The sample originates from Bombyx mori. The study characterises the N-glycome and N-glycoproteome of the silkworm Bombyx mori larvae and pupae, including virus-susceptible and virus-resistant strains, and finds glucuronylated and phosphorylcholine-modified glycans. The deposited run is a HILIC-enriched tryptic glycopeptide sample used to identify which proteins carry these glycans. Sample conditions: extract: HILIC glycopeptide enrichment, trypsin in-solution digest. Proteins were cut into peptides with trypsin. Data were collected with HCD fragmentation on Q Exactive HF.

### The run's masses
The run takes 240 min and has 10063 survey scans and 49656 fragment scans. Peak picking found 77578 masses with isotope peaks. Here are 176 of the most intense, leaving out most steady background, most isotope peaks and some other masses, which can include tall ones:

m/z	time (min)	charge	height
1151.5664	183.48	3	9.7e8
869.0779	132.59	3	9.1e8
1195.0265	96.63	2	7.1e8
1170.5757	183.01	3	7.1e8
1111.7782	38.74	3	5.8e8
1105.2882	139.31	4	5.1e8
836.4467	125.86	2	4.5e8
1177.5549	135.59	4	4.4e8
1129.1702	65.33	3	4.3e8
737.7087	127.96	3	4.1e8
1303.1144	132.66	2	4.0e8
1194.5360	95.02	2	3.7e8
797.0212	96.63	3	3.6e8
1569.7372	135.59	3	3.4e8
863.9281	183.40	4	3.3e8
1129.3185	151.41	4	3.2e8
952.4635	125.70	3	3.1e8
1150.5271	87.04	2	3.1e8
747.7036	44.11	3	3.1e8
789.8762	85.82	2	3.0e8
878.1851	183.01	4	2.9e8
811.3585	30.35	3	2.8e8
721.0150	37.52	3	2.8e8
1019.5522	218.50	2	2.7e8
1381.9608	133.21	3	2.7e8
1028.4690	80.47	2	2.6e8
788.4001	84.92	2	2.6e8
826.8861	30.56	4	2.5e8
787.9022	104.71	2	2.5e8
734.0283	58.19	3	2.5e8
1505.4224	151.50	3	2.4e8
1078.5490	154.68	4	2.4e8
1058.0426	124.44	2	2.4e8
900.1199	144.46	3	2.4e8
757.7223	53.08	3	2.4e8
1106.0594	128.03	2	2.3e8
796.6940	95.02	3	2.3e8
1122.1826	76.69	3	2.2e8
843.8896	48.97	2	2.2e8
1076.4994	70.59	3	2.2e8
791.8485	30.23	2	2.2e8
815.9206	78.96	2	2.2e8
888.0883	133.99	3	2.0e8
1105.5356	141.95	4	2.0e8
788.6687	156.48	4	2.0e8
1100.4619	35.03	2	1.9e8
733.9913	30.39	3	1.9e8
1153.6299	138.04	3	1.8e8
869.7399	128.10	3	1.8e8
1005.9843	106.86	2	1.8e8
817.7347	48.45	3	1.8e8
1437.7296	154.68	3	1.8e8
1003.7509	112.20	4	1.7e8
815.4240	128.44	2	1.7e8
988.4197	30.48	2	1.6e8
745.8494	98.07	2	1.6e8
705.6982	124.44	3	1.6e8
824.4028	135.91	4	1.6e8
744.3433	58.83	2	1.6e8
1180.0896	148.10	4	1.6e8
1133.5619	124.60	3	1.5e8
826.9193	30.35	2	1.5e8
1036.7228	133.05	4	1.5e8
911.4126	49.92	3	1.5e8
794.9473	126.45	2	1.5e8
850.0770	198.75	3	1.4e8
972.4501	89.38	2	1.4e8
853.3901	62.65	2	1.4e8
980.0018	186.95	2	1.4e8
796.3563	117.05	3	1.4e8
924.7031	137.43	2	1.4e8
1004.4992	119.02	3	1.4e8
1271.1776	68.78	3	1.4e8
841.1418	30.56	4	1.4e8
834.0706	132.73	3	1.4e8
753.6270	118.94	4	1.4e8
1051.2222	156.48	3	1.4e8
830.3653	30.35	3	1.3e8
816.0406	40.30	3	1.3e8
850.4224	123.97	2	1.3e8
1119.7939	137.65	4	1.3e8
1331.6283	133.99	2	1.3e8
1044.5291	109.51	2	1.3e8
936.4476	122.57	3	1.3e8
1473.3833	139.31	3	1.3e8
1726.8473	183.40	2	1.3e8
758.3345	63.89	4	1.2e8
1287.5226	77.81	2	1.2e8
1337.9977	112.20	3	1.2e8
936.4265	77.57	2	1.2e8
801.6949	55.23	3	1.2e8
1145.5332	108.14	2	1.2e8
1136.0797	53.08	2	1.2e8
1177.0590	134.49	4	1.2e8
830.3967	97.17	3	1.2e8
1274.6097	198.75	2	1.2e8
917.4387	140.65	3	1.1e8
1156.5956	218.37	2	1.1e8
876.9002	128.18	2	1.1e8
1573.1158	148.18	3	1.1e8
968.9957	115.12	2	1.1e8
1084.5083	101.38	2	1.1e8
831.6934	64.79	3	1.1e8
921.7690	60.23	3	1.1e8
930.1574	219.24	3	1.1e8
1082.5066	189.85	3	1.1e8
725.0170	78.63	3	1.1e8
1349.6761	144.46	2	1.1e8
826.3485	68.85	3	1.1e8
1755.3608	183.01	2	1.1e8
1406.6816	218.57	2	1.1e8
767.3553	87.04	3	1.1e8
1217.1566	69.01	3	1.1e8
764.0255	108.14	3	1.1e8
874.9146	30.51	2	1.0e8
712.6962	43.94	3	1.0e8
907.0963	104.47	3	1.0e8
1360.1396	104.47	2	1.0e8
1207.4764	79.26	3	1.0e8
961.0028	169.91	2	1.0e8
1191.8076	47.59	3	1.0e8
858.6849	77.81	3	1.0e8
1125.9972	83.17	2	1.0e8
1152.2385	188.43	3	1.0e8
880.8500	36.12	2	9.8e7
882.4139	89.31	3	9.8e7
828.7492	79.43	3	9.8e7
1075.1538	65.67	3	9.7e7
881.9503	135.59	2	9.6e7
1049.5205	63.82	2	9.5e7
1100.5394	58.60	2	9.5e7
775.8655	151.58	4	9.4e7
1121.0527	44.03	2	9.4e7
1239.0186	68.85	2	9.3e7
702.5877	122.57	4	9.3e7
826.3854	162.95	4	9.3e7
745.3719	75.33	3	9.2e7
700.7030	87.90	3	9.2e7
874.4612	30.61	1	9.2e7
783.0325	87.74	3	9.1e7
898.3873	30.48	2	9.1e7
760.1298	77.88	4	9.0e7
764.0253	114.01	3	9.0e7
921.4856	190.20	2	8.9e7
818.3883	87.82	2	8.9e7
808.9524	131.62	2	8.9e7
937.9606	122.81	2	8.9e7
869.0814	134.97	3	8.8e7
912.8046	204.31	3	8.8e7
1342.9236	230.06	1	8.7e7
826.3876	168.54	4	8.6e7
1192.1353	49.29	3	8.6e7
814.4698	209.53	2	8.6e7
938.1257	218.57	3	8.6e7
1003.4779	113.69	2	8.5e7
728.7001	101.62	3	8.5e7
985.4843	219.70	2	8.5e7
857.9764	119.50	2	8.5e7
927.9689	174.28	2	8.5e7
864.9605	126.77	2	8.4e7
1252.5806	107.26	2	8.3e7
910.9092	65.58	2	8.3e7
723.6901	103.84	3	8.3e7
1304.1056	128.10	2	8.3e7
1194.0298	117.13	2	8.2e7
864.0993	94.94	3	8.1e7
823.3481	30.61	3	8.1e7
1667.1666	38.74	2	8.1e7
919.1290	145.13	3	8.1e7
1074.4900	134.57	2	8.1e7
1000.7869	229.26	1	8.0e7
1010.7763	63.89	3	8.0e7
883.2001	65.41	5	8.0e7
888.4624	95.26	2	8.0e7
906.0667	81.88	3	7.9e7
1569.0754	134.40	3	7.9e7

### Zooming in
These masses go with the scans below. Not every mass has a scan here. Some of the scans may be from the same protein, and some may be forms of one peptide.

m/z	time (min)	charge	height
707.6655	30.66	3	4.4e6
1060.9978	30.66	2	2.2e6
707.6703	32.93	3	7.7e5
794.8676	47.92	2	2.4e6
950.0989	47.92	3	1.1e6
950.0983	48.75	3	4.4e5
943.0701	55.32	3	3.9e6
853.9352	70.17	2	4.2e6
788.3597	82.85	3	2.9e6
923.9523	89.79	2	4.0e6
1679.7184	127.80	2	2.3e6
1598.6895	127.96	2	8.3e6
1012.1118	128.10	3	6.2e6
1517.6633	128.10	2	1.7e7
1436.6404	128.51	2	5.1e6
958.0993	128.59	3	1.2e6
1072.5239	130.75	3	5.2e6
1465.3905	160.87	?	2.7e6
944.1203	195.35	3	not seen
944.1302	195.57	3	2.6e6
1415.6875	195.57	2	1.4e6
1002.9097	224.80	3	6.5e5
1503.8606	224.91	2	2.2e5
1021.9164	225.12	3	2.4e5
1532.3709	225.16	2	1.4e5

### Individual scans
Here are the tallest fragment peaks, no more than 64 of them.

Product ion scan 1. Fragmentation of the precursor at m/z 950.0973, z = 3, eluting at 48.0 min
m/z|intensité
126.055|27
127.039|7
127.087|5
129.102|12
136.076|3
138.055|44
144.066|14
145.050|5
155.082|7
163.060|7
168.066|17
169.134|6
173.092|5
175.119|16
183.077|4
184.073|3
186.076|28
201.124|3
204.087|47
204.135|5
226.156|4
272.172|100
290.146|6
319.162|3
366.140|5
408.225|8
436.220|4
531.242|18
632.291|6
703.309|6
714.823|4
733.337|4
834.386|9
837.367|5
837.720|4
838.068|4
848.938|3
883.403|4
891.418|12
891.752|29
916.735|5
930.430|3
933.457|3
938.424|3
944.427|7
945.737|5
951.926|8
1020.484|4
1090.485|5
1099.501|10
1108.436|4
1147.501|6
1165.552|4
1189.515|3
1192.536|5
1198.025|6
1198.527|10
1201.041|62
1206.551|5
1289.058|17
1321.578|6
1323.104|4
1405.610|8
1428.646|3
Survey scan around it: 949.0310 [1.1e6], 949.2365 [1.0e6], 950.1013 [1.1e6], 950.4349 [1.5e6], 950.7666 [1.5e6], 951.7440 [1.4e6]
Peak identities: y1-H2O = 129.102, a2 = 173.092, b2-H2O = 183.077, y2 = 204.135, y3 = 319.162, b5-H2O = 436.220, y5 = 531.242, y6 = 632.291, y7 = 733.337, y8 = 834.386, y26(3+) = 883.403, y9 = 933.457, parent-NH3(3+) = 944.427, y10 = 1020.484, y21(2+) = 1090.485, y22(2+) = 1147.501, y12-NH3 = 1189.515, y23(2+) = 1198.025, y23(2+) M+1 = 1198.527, y12 = 1206.551, y13 = 1321.578
Best match: EAGPVTNGESEQKAEN(+0.98)GESVTTTPDDGK
ID confidence: strong
Protein: Uncharacterized protein (A0A8R2QW25)

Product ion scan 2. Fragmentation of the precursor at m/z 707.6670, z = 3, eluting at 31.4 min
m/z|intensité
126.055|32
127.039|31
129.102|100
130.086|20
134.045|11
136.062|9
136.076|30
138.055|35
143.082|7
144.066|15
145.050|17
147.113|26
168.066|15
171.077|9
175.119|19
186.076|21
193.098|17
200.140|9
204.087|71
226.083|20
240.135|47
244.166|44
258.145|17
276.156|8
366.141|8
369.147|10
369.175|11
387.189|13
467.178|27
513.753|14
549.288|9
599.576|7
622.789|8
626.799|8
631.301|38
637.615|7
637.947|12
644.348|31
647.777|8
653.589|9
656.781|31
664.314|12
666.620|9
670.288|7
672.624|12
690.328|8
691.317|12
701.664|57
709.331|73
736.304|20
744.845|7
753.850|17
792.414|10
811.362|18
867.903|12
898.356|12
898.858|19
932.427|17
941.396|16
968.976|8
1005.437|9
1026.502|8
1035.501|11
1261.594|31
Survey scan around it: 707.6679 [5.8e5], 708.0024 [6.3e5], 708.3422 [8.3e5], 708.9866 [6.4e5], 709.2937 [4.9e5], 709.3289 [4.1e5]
Peak identities: y1-H2O = 129.102, y1-NH3 = 130.086, y1 = 147.113, b2-H2O = 240.135, b2 = 258.145, y2 = 276.156, b3-H2O = 369.175, b3 = 387.189, y5 = 549.288, y11-NH3(2+) = 622.789, y11(2+) = 631.301, b12-NH3(2+) = 656.781, y6 = 664.314, parent-H2O(3+) = 701.664, y14-H2O(2+) = 744.845, y14(2+) = 753.850, y7 = 792.414, y15(2+) = 811.362, y16(2+) = 867.903, y17(2+) = 932.427, y9 = 1035.501, y11 = 1261.594
Best match: EKELDSGTPENEKDATTEK
ID confidence: very strong
Protein: Uncharacterized protein (A0A8R2QW25)

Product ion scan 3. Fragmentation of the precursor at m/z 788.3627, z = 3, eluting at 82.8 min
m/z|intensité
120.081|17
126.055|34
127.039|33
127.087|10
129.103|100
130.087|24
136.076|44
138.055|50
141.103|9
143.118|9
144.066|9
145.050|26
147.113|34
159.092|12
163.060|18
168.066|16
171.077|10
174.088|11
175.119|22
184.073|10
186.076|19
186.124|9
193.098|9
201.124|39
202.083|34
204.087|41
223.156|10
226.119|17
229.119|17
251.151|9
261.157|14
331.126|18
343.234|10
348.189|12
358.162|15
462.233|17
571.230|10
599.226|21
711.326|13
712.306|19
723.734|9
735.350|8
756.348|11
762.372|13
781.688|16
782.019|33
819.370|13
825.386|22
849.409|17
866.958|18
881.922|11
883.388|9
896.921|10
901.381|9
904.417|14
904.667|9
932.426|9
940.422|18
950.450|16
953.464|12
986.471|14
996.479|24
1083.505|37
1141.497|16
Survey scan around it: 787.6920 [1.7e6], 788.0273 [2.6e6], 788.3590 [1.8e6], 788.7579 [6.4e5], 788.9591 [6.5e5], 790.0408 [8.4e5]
Peak identities: Imm-F = 120.081, y1-H2O = 129.103, y1-NH3 = 130.087, y1 = 147.113, a2 = 174.088, b2-H2O = 184.073, b2 = 202.083, y2 = 261.157, b3 = 331.126, y3 = 348.189, y4 = 462.233, a5 = 571.230, b5 = 599.226, y13(2+) = 711.326, b6 = 712.306, y7 = 762.372, parent-H2O(3+) = 781.688, parent-NH3(3+) = 782.019, y8 = 849.409, y16(2+) = 881.922, b8 = 940.422, y17(2+) = 950.450, y9 = 996.479, y10 = 1083.505, b10 = 1141.497
Best match: NSEMHIIDSNHSFSSNVNSNK with an M+2 precursor
ID confidence: very strong
Protein: Tudor domain-containing protein (101736520, A0A8R2LYE3)

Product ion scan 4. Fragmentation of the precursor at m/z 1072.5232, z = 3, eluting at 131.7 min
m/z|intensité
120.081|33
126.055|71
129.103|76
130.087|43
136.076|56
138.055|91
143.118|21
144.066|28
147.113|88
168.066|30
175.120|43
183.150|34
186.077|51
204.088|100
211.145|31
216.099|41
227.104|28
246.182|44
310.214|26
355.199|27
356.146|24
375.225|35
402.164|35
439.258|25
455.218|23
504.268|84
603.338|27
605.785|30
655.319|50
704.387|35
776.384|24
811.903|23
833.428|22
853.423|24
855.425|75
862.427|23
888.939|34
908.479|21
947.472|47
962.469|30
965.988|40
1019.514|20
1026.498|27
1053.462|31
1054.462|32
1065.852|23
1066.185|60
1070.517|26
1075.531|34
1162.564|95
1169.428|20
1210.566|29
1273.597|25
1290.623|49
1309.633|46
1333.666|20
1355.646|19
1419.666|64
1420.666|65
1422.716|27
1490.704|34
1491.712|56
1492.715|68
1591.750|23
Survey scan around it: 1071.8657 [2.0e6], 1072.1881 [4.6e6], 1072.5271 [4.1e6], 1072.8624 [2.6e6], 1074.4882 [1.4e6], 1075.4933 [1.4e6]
Peak identities: y1-H2O = 129.103, y1-NH3 = 130.087, y1 = 147.113, b2 = 216.099, int. EP = 227.104, y2 = 246.182, int. PEK = 355.199, int. EPE = 356.146, y3 = 375.225, b4 = 402.164, int. VPEE = 455.218, y4 = 504.268, y5 = 603.338, b11(2+) = 605.785, b12(2+) = 655.319, y6 = 704.387, b14(2+) = 776.384, b15(2+) = 811.903, y7 = 833.428, b16-H2O(2+) = 853.423, b8 = 855.425, b16(2+) = 862.427, b17-H2O(2+) = 888.939, y8 = 947.472, b18(2+) = 962.469, b19(2+) = 1026.498, parent-H2O(3+) = 1065.852, parent-NH3(3+) = 1066.185, y9 = 1075.531, y10 = 1162.564, b11 = 1210.566, y11-NH3 = 1273.597, y11 = 1290.623, b12 = 1309.633, b25(2+) = 1355.646, y12 = 1419.666, y12 M+1 = 1420.666, b13 = 1422.716, y13 = 1490.704, y13 M+1 = 1491.712, y13 M+2 = 1492.715, y14 = 1591.750
Best match: TNGEPEKVPEEVIEATAEQSQNETVEEVK with an M+2 precursor
ID confidence: very strong
Protein: Uncharacterized protein (A0A8R2QW25)

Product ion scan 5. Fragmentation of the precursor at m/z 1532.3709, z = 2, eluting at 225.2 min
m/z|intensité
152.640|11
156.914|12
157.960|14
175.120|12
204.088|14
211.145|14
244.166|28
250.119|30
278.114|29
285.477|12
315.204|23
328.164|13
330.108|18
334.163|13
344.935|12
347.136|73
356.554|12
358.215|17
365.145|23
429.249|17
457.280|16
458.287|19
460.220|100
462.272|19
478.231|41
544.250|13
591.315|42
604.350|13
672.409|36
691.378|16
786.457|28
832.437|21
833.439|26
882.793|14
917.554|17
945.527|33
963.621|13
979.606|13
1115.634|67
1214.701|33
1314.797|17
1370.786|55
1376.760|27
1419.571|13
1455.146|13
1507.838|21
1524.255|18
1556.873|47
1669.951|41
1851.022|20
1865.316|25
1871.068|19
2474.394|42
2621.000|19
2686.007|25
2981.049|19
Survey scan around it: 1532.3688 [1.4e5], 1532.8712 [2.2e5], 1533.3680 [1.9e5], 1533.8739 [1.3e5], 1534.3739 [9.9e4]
Peak identities: int. IP = 211.145, y2 = 244.166, a2 = 250.119, b2 = 278.114, y3 = 315.204, b3-H2O = 347.136, int. PIF = 358.215, b3 = 365.145, int. PIFA = 429.249, int. PIFV = 457.280, b4-H2O = 460.220, y4 = 462.272, b4 = 478.231, b5 = 591.315, int. PIFVF = 604.350, y6 = 672.409, int. PIFVFS = 691.378, y7 = 832.437, y8 = 945.527, y10 = 1115.634, y11 = 1214.701, y13 = 1370.786, b12-H2O = 1376.760, y14 = 1556.873, y15 = 1669.951
Best match: (+57.02)-GYSLIPIFVFSILWGVVGIIC(+57.02)PIFAPK
ID confidence: moderate
Protein: V-type proton ATPase subunit (A0A8R2M795), if the peptide is right

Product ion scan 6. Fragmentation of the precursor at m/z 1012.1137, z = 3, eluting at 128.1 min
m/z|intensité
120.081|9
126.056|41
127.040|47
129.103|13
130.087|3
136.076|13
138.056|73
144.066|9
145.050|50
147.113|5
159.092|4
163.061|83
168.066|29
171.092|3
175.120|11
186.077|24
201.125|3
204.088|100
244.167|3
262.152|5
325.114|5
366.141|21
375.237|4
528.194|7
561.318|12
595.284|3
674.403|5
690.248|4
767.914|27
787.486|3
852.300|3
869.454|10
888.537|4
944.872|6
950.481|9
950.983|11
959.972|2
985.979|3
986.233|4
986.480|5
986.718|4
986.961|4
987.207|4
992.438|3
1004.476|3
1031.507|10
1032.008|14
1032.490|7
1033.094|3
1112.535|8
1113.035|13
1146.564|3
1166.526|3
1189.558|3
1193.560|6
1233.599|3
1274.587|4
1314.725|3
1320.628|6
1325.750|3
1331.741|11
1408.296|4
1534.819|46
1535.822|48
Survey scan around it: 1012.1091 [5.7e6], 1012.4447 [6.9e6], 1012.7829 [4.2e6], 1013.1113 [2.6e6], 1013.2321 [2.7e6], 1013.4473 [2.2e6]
Peak identities: ox HexNAc fragment = 138.056, ox HexNAc fragment = 144.066, Imm-W = 159.092, ox HexNAc-2H2O = 168.066, y1 = 175.120, ox HexNAc-H2O = 186.077, b2 = 201.125, ox HexNAc = 204.088, y2 = 262.152, ox HexHexNAc = 366.141, y3 = 375.237, ox Hex2HexNAc = 528.194, y4 = 561.318, y5 = 674.403, Y1(2+) = 767.914, y6 = 787.486, Y2(2+) = 869.454, y7 = 888.537, Y3(2+) = 950.481, Y3(2+) M+1 = 950.983, Y4(2+) = 1031.507, Y4(2+) M+1 = 1032.008, Y5(2+) = 1112.535, Y5(2+) M+1 = 1113.035, Y0 = 1331.741, Y1 = 1534.819, Y1 M+1 = 1535.822
Best match: LSN(+1702.58)ETLIWISR
ID confidence: strong
Protein: V-type proton ATPase subunit (A0A8R2M795)

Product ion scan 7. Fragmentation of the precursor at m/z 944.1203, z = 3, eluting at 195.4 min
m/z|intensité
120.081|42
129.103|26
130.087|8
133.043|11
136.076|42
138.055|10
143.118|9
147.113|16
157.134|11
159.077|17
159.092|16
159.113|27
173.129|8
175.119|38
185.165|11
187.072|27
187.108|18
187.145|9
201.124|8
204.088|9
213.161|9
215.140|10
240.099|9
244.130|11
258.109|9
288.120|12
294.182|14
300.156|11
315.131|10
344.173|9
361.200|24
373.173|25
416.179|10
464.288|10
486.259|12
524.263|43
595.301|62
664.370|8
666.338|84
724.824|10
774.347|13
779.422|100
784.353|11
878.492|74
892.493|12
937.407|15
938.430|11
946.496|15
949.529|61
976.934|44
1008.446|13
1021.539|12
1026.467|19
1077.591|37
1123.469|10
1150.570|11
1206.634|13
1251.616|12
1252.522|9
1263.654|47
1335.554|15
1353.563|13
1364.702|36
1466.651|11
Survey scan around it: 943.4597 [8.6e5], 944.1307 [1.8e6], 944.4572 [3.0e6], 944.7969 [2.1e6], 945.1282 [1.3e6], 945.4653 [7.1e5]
Peak identities: Imm-F = 120.081, y1-H2O = 129.103, y1-NH3 = 130.087, Imm-C(cam) = 133.043, Imm-Y = 136.076, y1 = 147.113, a2 = 157.134, y2 = 294.182, b3 = 300.156, y4 = 464.288, y6 = 664.370, parent-NH3(3+) = 938.430, y10 = 1150.570, y11 = 1251.616
Best match: ALDNLDYESIVDAC(+57.02)TEEIDAEGIFK
ID confidence: strong
Protein: Mitochondrial import receptor subunit TOM70 (A0A8R2AK54)

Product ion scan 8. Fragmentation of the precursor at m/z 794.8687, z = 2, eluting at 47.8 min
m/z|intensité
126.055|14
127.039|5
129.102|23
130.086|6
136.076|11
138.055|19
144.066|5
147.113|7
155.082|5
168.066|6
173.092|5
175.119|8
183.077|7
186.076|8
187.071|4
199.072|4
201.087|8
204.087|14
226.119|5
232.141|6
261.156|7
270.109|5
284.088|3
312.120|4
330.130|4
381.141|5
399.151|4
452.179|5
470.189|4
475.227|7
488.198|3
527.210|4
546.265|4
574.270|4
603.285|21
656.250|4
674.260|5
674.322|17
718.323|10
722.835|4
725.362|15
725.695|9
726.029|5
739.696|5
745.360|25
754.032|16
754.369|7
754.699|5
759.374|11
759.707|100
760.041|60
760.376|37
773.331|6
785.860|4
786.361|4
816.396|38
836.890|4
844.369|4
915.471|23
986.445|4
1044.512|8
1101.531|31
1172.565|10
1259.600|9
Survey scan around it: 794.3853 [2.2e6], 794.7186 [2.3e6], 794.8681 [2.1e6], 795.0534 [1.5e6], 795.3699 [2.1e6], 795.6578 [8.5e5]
Peak identities: a2 = 173.092, y1 = 175.119, b2-H2O = 183.077, b2 = 201.087, y2 = 232.141, b3-H2O = 312.120, b3 = 330.130, b4-H2O = 399.151, b5-H2O = 470.189, y5 = 475.227, b5 = 488.198, b6-H2O = 527.210, y6 = 546.265, y7 = 603.285, b7-H2O = 656.250, b7 = 674.260, y8 = 674.322, y9 = 745.360, b8 = 773.331, parent-H2O(2+) = 785.860, parent-H2O(2+) M+1 = 786.361, y10 = 816.396, b9 = 844.369, y11 = 915.471, b11 = 986.445, y12 = 1044.512, y13 = 1101.531, y14 = 1172.565, y15 = 1259.600
Best match: EAESAGEVAAAGAGGEGR
ID confidence: very strong
Protein: Uncharacterized protein (A0A8R2QW25)

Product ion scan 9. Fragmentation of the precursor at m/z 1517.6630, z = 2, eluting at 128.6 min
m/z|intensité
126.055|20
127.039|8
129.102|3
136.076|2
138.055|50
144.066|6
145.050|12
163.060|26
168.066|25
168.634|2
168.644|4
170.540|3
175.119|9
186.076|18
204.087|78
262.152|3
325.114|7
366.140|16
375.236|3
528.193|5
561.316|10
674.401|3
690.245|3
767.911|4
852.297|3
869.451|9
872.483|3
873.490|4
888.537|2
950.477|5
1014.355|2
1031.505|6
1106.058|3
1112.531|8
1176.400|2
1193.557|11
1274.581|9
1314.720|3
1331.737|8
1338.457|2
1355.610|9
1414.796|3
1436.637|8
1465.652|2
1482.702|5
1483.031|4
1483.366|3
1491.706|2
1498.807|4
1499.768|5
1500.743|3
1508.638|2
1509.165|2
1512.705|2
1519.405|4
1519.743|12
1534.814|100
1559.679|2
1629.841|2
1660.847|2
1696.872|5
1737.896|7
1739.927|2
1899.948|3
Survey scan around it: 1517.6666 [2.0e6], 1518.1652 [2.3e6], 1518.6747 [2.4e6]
Peak identities: ox HexNAc fragment = 138.055, ox HexNAc fragment = 144.066, ox HexNAc-2H2O = 168.066, y1 = 175.119, ox HexNAc-H2O = 186.076, ox HexNAc = 204.087, y2 = 262.152, ox HexHexNAc = 366.140, y3 = 375.236, ox Hex2HexNAc = 528.193, y4 = 561.316, y5 = 674.401, Y1(2+) = 767.911, Y2(2+) = 869.451, y7 = 888.537, Y3(2+) = 950.477, Y4(2+) = 1031.505, Y5(2+) = 1112.531, Y0 = 1331.737, Y1 = 1534.814, Y2 = 1737.896, Y3 = 1899.948
Best match: LSN(+1702.58)ETLIWISR
ID confidence: strong
Protein: V-type proton ATPase subunit (A0A8R2M795)

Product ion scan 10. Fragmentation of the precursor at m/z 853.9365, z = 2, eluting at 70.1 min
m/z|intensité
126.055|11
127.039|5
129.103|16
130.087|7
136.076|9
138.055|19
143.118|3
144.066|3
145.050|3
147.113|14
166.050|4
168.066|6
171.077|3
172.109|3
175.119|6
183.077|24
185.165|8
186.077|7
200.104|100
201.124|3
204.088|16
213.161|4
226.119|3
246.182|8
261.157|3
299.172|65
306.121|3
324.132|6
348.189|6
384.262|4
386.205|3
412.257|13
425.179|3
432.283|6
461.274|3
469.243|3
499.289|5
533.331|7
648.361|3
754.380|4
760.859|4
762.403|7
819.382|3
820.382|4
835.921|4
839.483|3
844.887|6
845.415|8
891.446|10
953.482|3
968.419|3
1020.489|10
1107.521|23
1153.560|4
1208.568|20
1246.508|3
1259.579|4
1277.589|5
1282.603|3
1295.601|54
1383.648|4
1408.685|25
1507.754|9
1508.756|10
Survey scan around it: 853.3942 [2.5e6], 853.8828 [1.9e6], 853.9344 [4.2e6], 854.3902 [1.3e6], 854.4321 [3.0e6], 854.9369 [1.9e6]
Peak identities: y1-H2O = 129.103, y1-NH3 = 130.087, y1 = 147.113, a2 = 172.109, b2-NH3 = 183.077, int. VI-CO = 185.165, b2 = 200.104, int. IS = 201.124, int. VI = 213.161, y2 = 246.182, b3 = 299.172, a4 = 384.262, b4 = 412.257, y4 = 432.283, b5 = 499.289, y5 = 533.331, y6 = 648.361, y14(2+) = 754.380, y7 = 762.403, parent-NH3(2+) = 845.415, y8 = 891.446, y9 = 1020.489, y10 = 1107.521, y11 = 1208.568, y12-H2O = 1277.589, y12 = 1295.601, y13 = 1408.685, y14 = 1507.754, y14 M+1 = 1508.756
Best match: AQVISTSEENDTSVVK
ID confidence: very strong
Protein: Tudor domain-containing protein (101736520, A0A8R2LYE3)
Likely co-fragmented peptide: GEHTEAEGGVYDISNK, charge 2, m/z 853.39; its peaks: y2 = 261.157, b3 = 324.132, y3 = 348.189, b4 = 425.179, y4 = 461.274

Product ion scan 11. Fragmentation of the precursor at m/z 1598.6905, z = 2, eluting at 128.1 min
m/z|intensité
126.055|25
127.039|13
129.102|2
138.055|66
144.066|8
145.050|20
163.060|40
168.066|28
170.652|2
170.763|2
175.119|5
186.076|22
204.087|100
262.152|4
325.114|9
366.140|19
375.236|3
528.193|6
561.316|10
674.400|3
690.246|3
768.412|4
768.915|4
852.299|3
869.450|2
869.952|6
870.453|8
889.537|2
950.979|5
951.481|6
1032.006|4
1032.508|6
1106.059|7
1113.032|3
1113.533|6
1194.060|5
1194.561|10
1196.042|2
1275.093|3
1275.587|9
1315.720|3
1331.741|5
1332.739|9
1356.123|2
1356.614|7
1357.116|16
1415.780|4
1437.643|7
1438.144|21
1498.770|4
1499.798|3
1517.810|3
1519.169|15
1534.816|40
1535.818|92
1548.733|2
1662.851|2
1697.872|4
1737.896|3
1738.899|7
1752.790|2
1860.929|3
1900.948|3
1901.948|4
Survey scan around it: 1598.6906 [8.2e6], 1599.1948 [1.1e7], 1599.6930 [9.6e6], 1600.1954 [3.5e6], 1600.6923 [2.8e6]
Peak identities: ox HexNAc fragment = 138.055, ox HexNAc fragment = 144.066, ox HexNAc-2H2O = 168.066, y1 = 175.119, ox HexNAc-H2O = 186.076, ox HexNAc = 204.087, y2 = 262.152, ox HexHexNAc = 366.140, y3 = 375.236, ox Hex2HexNAc = 528.193, y4 = 561.316, y5 = 674.400, Y2(2+) = 869.450, Y0 = 1331.741, Y1 = 1534.816, Y2 = 1737.896
Best match: LSN(+1864.63)ETLIWISR
ID confidence: strong
Protein: V-type proton ATPase subunit (A0A8R2M795)

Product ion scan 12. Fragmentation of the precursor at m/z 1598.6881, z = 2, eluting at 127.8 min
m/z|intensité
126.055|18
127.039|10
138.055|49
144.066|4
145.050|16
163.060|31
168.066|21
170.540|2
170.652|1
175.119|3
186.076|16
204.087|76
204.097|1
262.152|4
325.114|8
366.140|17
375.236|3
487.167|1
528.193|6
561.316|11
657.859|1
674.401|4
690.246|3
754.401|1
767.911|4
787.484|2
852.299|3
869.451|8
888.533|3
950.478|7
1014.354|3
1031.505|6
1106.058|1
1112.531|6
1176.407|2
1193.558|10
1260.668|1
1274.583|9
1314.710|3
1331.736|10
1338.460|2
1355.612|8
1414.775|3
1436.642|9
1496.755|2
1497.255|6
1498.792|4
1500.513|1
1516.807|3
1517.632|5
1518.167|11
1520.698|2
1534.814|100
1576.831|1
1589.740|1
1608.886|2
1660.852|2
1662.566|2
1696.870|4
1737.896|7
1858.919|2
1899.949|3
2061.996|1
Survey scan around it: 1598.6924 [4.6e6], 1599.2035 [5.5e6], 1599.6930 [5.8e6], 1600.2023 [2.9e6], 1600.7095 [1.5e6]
Peak identities: ox HexNAc fragment = 138.055, ox HexNAc fragment = 144.066, ox HexNAc-2H2O = 168.066, y1 = 175.119, ox HexNAc-H2O = 186.076, ox HexNAc = 204.087, y2 = 262.152, ox HexHexNAc = 366.140, y3 = 375.236, ox Hex2HexNAc = 528.193, y4 = 561.316, y5 = 674.401, b7-NH3 = 754.401, Y1(2+) = 767.911, y6 = 787.484, Y2(2+) = 869.451, y7 = 888.533, Y3(2+) = 950.478, Y4(2+) = 1031.505, Y5(2+) = 1112.531, Y0 = 1331.736, Y1 = 1534.814, Y2 = 1737.896, Y3 = 1899.949, Y4 = 2061.996
Best match: LSN(+1864.63)ETLIWISR
ID confidence: strong
Protein: V-type proton ATPase subunit (A0A8R2M795)

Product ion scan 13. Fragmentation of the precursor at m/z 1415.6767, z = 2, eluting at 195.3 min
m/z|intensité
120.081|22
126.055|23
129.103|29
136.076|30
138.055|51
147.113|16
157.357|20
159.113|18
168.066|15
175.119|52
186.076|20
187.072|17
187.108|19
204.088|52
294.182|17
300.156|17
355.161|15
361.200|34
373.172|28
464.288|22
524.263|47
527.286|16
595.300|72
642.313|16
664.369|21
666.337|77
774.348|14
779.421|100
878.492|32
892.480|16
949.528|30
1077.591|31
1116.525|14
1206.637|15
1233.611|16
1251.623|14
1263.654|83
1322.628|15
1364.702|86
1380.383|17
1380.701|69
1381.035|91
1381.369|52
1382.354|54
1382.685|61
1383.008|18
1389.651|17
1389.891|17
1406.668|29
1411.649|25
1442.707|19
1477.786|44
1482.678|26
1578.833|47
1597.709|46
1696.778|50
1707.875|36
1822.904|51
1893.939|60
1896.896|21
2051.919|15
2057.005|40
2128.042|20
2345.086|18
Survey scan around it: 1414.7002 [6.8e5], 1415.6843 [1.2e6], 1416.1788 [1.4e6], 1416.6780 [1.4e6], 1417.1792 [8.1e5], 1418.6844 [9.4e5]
The same neutral mass as scan 7, in a different charge state and at about the same time. Recurring here: scan 7's b3, y1, y2, y4, y6 and y11.
Peak identities: Imm-F = 120.081, y1-H2O = 129.103, Imm-Y = 136.076, y1 = 147.113, y2 = 294.182, b3 = 300.156, y4 = 464.288, b5 = 527.286, b6 = 642.313, y6 = 664.369, y8 = 892.480, b10-H2O = 1116.525, b11 = 1233.611, y11 = 1251.623, y12 = 1411.649, y13 = 1482.678, y14 = 1597.709, y15 = 1696.778, y17 = 1896.896, b18 = 2051.919
Best match: ALDNLDYESIVDAC(+57.02)TEEIDAEGIFK
ID confidence: very strong
Protein: Mitochondrial import receptor subunit TOM70 (A0A8R2AK54)

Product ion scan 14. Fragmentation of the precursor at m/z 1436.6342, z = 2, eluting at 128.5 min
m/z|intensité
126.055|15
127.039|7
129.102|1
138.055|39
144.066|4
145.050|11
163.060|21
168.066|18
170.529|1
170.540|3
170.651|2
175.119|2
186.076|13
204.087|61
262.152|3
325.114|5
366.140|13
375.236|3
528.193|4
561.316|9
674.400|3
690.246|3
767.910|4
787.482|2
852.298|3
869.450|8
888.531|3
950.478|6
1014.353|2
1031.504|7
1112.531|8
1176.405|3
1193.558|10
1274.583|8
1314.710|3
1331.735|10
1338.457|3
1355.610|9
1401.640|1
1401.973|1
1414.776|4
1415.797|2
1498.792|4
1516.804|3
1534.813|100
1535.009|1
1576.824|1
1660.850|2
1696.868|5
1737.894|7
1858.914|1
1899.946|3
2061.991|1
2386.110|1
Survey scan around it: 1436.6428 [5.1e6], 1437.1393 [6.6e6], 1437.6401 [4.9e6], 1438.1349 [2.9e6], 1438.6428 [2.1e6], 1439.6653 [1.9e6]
Peak identities: ox HexNAc fragment = 138.055, ox HexNAc fragment = 144.066, ox HexNAc-2H2O = 168.066, y1 = 175.119, ox HexNAc-H2O = 186.076, ox HexNAc = 204.087, y2 = 262.152, ox HexHexNAc = 366.140, y3 = 375.236, ox Hex2HexNAc = 528.193, y4 = 561.316, y5 = 674.400, Y1(2+) = 767.910, y6 = 787.482, Y2(2+) = 869.450, y7 = 888.531, Y3(2+) = 950.478, Y4(2+) = 1031.504, Y5(2+) = 1112.531, Y0 = 1331.735, Y1 = 1534.813, Y2 = 1737.894, Y3 = 1899.946, Y4 = 2061.991
Best match: LSN(+1540.53)ETLIWISR
ID confidence: strong
Protein: V-type proton ATPase subunit (A0A8R2M795)

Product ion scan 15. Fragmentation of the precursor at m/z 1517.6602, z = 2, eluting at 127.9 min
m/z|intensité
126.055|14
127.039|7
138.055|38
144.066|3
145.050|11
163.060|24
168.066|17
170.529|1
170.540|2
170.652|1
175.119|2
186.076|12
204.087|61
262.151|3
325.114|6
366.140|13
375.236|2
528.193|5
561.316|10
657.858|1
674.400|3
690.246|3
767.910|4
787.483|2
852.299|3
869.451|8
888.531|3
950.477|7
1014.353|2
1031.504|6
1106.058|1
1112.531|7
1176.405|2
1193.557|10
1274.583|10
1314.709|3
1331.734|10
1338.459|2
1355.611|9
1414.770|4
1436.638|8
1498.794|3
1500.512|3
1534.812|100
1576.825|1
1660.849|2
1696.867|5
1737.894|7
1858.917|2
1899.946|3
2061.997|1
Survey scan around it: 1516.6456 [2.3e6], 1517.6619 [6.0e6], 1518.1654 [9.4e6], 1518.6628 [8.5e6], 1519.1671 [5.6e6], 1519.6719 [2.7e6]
Peak identities: ox HexNAc fragment = 138.055, ox HexNAc fragment = 144.066, ox HexNAc-2H2O = 168.066, y1 = 175.119, ox HexNAc-H2O = 186.076, ox HexNAc = 204.087, y2 = 262.151, ox HexHexNAc = 366.140, y3 = 375.236, ox Hex2HexNAc = 528.193, y4 = 561.316, y5 = 674.400, Y1(2+) = 767.910, y6 = 787.483, Y2(2+) = 869.451, y7 = 888.531, Y3(2+) = 950.477, Y4(2+) = 1031.504, Y5(2+) = 1112.531, Y0 = 1331.734, Y1 = 1534.812, Y2 = 1737.894, Y3 = 1899.946, Y4 = 2061.997
Best match: LSN(+1702.58)ETLIWISR
ID confidence: strong
Protein: V-type proton ATPase subunit (A0A8R2M795)

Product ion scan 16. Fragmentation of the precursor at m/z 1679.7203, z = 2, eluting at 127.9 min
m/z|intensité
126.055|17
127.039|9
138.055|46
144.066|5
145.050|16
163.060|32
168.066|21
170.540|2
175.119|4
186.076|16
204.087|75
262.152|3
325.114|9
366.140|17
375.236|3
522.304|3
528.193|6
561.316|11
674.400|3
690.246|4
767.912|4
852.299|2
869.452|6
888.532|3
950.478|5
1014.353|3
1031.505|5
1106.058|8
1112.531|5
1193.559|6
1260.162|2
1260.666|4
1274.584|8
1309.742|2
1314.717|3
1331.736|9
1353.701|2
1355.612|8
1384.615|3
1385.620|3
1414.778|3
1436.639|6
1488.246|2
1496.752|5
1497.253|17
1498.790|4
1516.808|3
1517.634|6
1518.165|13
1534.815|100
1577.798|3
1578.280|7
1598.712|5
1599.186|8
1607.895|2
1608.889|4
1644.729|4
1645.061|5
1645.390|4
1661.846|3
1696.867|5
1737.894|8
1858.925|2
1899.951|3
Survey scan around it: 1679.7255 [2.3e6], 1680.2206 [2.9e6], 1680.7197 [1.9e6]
Peak identities: ox HexNAc fragment = 138.055, ox HexNAc fragment = 144.066, ox HexNAc-2H2O = 168.066, y1 = 175.119, ox HexNAc-H2O = 186.076, ox HexNAc = 204.087, y2 = 262.152, ox HexHexNAc = 366.140, y3 = 375.236, ox Hex2HexNAc = 528.193, y4 = 561.316, y5 = 674.400, Y1(2+) = 767.912, Y2(2+) = 869.452, y7 = 888.532, Y3(2+) = 950.478, Y4(2+) = 1031.505, Y5(2+) = 1112.531, Y0 = 1331.736, Y1 = 1534.815, Y2 = 1737.894, Y3 = 1899.951
Best match: LSN(+2026.69)ETLIWISR
ID confidence: strong
Protein: V-type proton ATPase subunit (A0A8R2M795)

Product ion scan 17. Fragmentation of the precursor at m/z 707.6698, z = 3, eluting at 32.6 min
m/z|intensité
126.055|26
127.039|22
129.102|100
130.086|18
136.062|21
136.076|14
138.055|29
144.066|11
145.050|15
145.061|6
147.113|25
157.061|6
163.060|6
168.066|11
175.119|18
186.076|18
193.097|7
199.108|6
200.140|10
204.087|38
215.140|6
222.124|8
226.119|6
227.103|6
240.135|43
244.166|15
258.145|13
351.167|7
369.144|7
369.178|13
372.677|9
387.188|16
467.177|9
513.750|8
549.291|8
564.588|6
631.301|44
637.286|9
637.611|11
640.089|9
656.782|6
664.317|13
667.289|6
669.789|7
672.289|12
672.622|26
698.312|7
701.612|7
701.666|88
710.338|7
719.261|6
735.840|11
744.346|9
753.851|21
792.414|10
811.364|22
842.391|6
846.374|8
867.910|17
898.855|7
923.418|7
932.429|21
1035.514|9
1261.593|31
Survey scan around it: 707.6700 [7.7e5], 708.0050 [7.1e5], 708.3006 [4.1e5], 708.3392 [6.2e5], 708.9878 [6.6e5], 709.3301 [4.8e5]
Same precursor as scan 2. Shared peaks include scan 2's y6, y7, y11, y11(2+), y14(2+), y15(2+), y16(2+) and y17(2+).
Peak identities: y1-H2O = 129.102, y1-NH3 = 130.086, int. SG = 145.061, y1 = 147.113, int. TP = 199.108, int. PE = 227.103, b2-H2O = 240.135, b2 = 258.145, b3-H2O = 369.178, b3 = 387.188, y5 = 549.291, y11(2+) = 631.301, b12-NH3(2+) = 656.782, y6 = 664.317, parent-H2O(3+) = 701.666, y13(2+) = 710.338, y14(2+) = 753.851, y7 = 792.414, y15(2+) = 811.364, b8-H2O = 842.391, y16(2+) = 867.910, b17(2+) = 923.418, y17(2+) = 932.429, y11 = 1261.593
Best match: EKELDSGTPENEKDATTEK
ID confidence: very strong
Protein: Uncharacterized protein (A0A8R2QW25)

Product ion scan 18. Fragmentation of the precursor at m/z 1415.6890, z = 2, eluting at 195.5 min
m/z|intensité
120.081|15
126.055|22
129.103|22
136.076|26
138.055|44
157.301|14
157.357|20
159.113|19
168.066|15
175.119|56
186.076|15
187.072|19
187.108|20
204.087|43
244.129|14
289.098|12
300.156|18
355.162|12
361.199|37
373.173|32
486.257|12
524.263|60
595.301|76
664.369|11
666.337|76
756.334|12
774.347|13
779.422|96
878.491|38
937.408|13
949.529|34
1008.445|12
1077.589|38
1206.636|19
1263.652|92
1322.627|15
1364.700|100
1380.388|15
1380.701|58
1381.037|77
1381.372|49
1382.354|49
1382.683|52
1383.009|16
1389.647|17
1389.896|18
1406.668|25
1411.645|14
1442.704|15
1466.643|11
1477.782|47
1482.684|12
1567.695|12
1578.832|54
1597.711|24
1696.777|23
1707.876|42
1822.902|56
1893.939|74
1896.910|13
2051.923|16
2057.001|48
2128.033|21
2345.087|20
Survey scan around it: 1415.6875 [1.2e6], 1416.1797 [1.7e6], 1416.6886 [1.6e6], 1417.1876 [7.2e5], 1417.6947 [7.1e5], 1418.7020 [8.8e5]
The same precursor as scan 13 and at about the same time. Shared peaks include that scan's b3, b18, y6, y12, y13, y14, y15 and y17.
Peak identities: Imm-F = 120.081, y1-H2O = 129.103, Imm-Y = 136.076, b3 = 300.156, y6 = 664.369, y12 = 1411.645, y13 = 1482.684, y14 = 1597.711, y15 = 1696.777, y17 = 1896.910, b18 = 2051.923
Best match: ALDNLDYESIVDAC(+57.02)TEEIDAEGIFK
ID confidence: strong
Protein: Mitochondrial import receptor subunit TOM70 (A0A8R2AK54)

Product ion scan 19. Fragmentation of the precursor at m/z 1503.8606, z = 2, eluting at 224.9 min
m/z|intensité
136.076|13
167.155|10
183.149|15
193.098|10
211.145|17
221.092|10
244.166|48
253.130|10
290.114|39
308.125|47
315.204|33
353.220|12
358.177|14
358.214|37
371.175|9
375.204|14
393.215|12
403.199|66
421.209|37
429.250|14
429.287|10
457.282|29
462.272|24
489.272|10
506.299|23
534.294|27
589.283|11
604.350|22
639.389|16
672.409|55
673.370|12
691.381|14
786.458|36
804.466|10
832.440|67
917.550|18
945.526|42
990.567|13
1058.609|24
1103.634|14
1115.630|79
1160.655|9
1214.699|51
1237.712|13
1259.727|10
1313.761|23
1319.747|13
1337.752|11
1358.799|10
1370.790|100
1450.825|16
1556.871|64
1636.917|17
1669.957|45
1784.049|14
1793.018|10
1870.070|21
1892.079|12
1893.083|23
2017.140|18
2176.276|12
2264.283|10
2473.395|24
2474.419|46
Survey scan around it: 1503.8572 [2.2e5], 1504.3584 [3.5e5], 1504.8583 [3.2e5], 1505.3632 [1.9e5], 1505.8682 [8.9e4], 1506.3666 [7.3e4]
Peak identities: Imm-Y = 136.076, int. IP-CO = 183.149, a2 = 193.098, int. IP = 211.145, b2 = 221.092, y2 = 244.166, b3-H2O = 290.114, b3 = 308.125, y3 = 315.204, int. PIF = 358.214, int. IC(+57.02)P = 371.175, a4 = 393.215, b4-H2O = 403.199, b4 = 421.209, int. PIFA = 429.250, int. PIFV = 457.282, y4 = 462.272, a5 = 506.299, b5 = 534.294, int. PIFVF = 604.350, y6 = 672.409, int. PIFVFS = 691.381, y7 = 832.440, y8 = 945.526, b9 = 990.567, y9 = 1058.609, y10 = 1115.630, y11 = 1214.699, y12 = 1313.761, b12-H2O = 1319.747, b12 = 1337.752, y13 = 1370.790, b13 = 1450.825, y14 = 1556.871, b14 = 1636.917, y15 = 1669.957, b16 = 1793.018, y17 = 1870.070, b17 = 1892.079, b17 M+1 = 1893.083, y18 = 2017.140, y22 = 2473.395
Best match: GYSLIPIFVFSILWGVVGIIC(+57.02)PIFAPK
ID confidence: very strong
Protein: V-type proton ATPase subunit (A0A8R2M795)

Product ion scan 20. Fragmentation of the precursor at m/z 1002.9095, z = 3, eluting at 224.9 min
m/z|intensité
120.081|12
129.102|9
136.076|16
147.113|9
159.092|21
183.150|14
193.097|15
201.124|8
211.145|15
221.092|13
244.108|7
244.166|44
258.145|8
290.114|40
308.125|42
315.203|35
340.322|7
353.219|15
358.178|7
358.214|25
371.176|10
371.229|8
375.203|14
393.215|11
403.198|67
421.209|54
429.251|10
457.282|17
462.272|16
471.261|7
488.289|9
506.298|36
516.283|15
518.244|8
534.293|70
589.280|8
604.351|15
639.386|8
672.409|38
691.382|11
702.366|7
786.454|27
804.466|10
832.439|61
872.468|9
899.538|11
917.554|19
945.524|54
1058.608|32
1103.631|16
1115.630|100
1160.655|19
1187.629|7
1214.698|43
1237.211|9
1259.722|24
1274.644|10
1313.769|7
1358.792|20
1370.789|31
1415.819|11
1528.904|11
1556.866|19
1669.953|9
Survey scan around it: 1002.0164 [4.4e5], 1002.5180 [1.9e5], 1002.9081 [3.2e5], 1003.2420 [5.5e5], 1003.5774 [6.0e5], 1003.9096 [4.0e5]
The same neutral mass as scan 19, in a different charge state and at about the same time. Recurring here: scan 19's y8, y9, y10, y11, y12, y13, y14 and y15.
Peak identities: Imm-F = 120.081, y1-H2O = 129.102, Imm-Y = 136.076, y1 = 147.113, Imm-W = 159.092, int. IP-CO = 183.150, a2 = 193.097, int. SL = 201.124, int. IP = 211.145, b2 = 221.092, int. WG = 244.108, y2 = 244.166, b3-H2O = 290.114, b3 = 308.125, y3 = 315.203, int. PIF = 358.214, int. IC(+57.02)P = 371.176, a4 = 393.215, b4-H2O = 403.198, b4 = 421.209, int. PIFA = 429.251, int. PIFV = 457.282, y4 = 462.272, a5 = 506.298, b5-H2O = 516.283, int. C(+57.02)PIF = 518.244, b5 = 534.293, int. PIFVF = 604.351, y6 = 672.409, int. PIFVFS = 691.382, y7 = 832.439, y8 = 945.524, y9 = 1058.608, y10 = 1115.630, y11 = 1214.698, y22(2+) = 1237.211, y12 = 1313.769, y13 = 1370.789, y14 = 1556.866, y15 = 1669.953
Best match: GYSLIPIFVFSILWGVVGIIC(+57.02)PIFAPK
ID confidence: very strong
Protein: V-type proton ATPase subunit (A0A8R2M795)

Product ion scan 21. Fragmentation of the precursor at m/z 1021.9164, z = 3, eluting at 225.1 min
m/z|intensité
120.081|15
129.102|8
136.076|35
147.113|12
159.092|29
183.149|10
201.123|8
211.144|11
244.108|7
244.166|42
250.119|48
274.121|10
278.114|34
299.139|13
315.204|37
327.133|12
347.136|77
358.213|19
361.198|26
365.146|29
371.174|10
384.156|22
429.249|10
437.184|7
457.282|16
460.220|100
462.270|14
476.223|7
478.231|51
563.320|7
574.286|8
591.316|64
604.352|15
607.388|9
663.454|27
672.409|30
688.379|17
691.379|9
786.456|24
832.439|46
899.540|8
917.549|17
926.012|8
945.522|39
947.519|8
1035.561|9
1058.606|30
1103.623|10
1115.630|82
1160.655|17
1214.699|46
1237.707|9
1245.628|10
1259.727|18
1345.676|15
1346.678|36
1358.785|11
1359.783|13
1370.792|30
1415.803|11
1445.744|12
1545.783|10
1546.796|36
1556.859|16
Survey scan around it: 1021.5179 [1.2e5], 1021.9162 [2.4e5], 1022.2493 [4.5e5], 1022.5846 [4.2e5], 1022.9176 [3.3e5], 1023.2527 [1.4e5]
Relative to scan 20, this peptide measures about 57.02 Da heavier. Recurring here: that scan's y6, y7, y8, y9, y10, y11, y13 and y14. Shifted by that mass: scan 20's b2 to 278.114, b3 to 365.146, b4 to 478.231, b5 to 591.316.
Peak identities: Imm-F = 120.081, y1-H2O = 129.102, Imm-Y = 136.076, y1 = 147.113, Imm-W = 159.092, int. IP-CO = 183.149, int. SL = 201.123, int. IP = 211.144, int. WG = 244.108, y2 = 244.166, a2 = 250.119, int. IC(+57.02) = 274.121, b2 = 278.114, y3 = 315.204, b3-H2O = 347.136, int. PIF = 358.213, b3 = 365.146, int. IC(+57.02)P = 371.174, int. PIFA = 429.249, int. PIFV = 457.282, b4-H2O = 460.220, y4 = 462.270, b4 = 478.231, a5 = 563.320, b5 = 591.316, int. PIFVF = 604.352, y6 = 672.409, int. PIFVFS = 691.379, y7 = 832.439, y8 = 945.522, y9 = 1058.606, y10 = 1115.630, y11 = 1214.699, y13 = 1370.792, y14 = 1556.859
Best match: (+57.02)-GYSLIPIFVFSILWGVVGIIC(+57.02)PIFAPK
ID confidence: moderate
Protein: V-type proton ATPase subunit (A0A8R2M795), if the peptide is right

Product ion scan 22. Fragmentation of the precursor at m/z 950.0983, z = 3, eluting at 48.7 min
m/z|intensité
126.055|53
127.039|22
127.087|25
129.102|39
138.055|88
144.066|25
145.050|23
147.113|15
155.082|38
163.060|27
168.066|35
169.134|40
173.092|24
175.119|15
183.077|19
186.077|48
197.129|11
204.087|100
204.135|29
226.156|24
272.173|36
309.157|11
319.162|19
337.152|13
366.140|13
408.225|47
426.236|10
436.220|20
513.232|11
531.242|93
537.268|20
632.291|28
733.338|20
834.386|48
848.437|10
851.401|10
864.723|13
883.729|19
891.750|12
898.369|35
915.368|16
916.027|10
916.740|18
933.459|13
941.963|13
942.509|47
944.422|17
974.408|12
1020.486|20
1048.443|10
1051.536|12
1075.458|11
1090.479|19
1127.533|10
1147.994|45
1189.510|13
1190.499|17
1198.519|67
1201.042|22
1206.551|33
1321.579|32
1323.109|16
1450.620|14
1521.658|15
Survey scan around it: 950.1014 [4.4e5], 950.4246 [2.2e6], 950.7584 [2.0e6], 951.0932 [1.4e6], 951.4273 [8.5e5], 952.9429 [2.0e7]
The same precursor as scan 1. Shared peaks include scan 1's y6, y7, y8, y9, y10, y12, y13 and y21(2+).
Peak identities: y1-H2O = 129.102, y1 = 147.113, a2 = 173.092, b2-H2O = 183.077, y2 = 204.135, y3 = 319.162, b4-H2O = 337.152, b5-H2O = 436.220, y5-H2O = 513.232, y5 = 531.242, b6-H2O = 537.268, y6 = 632.291, y7 = 733.338, y8 = 834.386, y9 = 933.459, parent-NH3(3+) = 944.422, y10 = 1020.486, y21(2+) = 1090.479, y12 = 1206.551, y13 = 1321.579, y14 = 1450.620, y15 = 1521.658
Best match: EAGPVTNGESEQKAEN(+0.98)GESVTTTPDDGK
ID confidence: very strong
Protein: Uncharacterized protein (A0A8R2QW25)

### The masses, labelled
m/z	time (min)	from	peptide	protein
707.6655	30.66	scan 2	EKELDSGTPENEKDATTEK	Uncharacterized protein (A0A8R2QW25)
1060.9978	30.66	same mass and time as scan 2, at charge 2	EKELDSGTPENEKDATTEK	Uncharacterized protein (A0A8R2QW25)
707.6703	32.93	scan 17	EKELDSGTPENEKDATTEK	Uncharacterized protein (A0A8R2QW25)
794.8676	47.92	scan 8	EAESAGEVAAAGAGGEGR	Uncharacterized protein (A0A8R2QW25)
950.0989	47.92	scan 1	EAGPVTNGESEQKAEN(+0.98)GESVTTTPDDGK	Uncharacterized protein (A0A8R2QW25)
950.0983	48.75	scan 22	EAGPVTNGESEQKAEN(+0.98)GESVTTTPDDGK	Uncharacterized protein (A0A8R2QW25)
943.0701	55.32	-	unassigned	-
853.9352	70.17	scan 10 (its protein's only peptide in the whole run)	AQVISTSEENDTSVVK	Tudor domain-containing protein (A0A8R2LYE3) (rests on one peptide)
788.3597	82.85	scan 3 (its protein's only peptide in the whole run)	NSEMHIIDSNHSFSSNVNSNK with an M+2 precursor	Tudor domain-containing protein (A0A8R2LYE3) (rests on one peptide)
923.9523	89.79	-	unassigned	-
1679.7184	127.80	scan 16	LSN(+2026.69)ETLIWISR	V-type proton ATPase subunit (A0A8R2M795)
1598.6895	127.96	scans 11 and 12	LSN(+1864.63)ETLIWISR	V-type proton ATPase subunit (A0A8R2M795)
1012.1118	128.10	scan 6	LSN(+1702.58)ETLIWISR	V-type proton ATPase subunit (A0A8R2M795)
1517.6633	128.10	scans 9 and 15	LSN(+1702.58)ETLIWISR	V-type proton ATPase subunit (A0A8R2M795)
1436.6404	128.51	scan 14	LSN(+1540.53)ETLIWISR	V-type proton ATPase subunit (A0A8R2M795)
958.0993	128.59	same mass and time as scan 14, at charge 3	LSN(+1540.53)ETLIWISR	V-type proton ATPase subunit (A0A8R2M795)
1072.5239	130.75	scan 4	TNGEPEKVPEEVIEATAEQSQNETVEEVK with an M+2 precursor	Uncharacterized protein (A0A8R2QW25)
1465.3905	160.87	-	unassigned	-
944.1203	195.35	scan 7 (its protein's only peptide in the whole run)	ALDNLDYESIVDAC(+57.02)TEEIDAEGIFK	Mitochondrial import receptor subunit TOM70 (A0A8R2AK54) (rests on one peptide)
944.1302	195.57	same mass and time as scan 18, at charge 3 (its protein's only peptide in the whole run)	ALDNLDYESIVDAC(+57.02)TEEIDAEGIFK	Mitochondrial import receptor subunit TOM70 (A0A8R2AK54) (rests on one peptide)
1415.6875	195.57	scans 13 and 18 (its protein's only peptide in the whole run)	ALDNLDYESIVDAC(+57.02)TEEIDAEGIFK	Mitochondrial import receptor subunit TOM70 (A0A8R2AK54) (rests on one peptide)
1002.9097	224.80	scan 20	GYSLIPIFVFSILWGVVGIIC(+57.02)PIFAPK	V-type proton ATPase subunit (A0A8R2M795)
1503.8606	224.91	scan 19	GYSLIPIFVFSILWGVVGIIC(+57.02)PIFAPK	V-type proton ATPase subunit (A0A8R2M795)
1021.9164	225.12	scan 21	(+57.02)-GYSLIPIFVFSILWGVVGIIC(+57.02)PIFAPK (uncertain)	V-type proton ATPase subunit (A0A8R2M795), if the peptide is right
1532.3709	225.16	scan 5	(+57.02)-GYSLIPIFVFSILWGVVGIIC(+57.02)PIFAPK (uncertain)	V-type proton ATPase subunit (A0A8R2M795), if the peptide is right

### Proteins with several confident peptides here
- Scans 1, 2, 4, 8, 17 and 22: 4 peptides of Uncharacterized protein (A0A8R2QW25). These scans cover residues 16-33, 60-78, 88-115 and 152-180 of its 678 residues.
- Scans 3 and 10: 2 peptides of Tudor domain-containing protein (101736520, A0A8R2LYE3). These scans cover residues 160-180 and 477-492 of its 601 residues.
- Scans 6, 9, 11, 12, 14, 15, 16, 19 and 20: 2 peptides of V-type proton ATPase subunit (A0A8R2M795). These scans cover residues 2-28 and 66-76 of its 87 residues. Scans 5 and 21 may belong here too.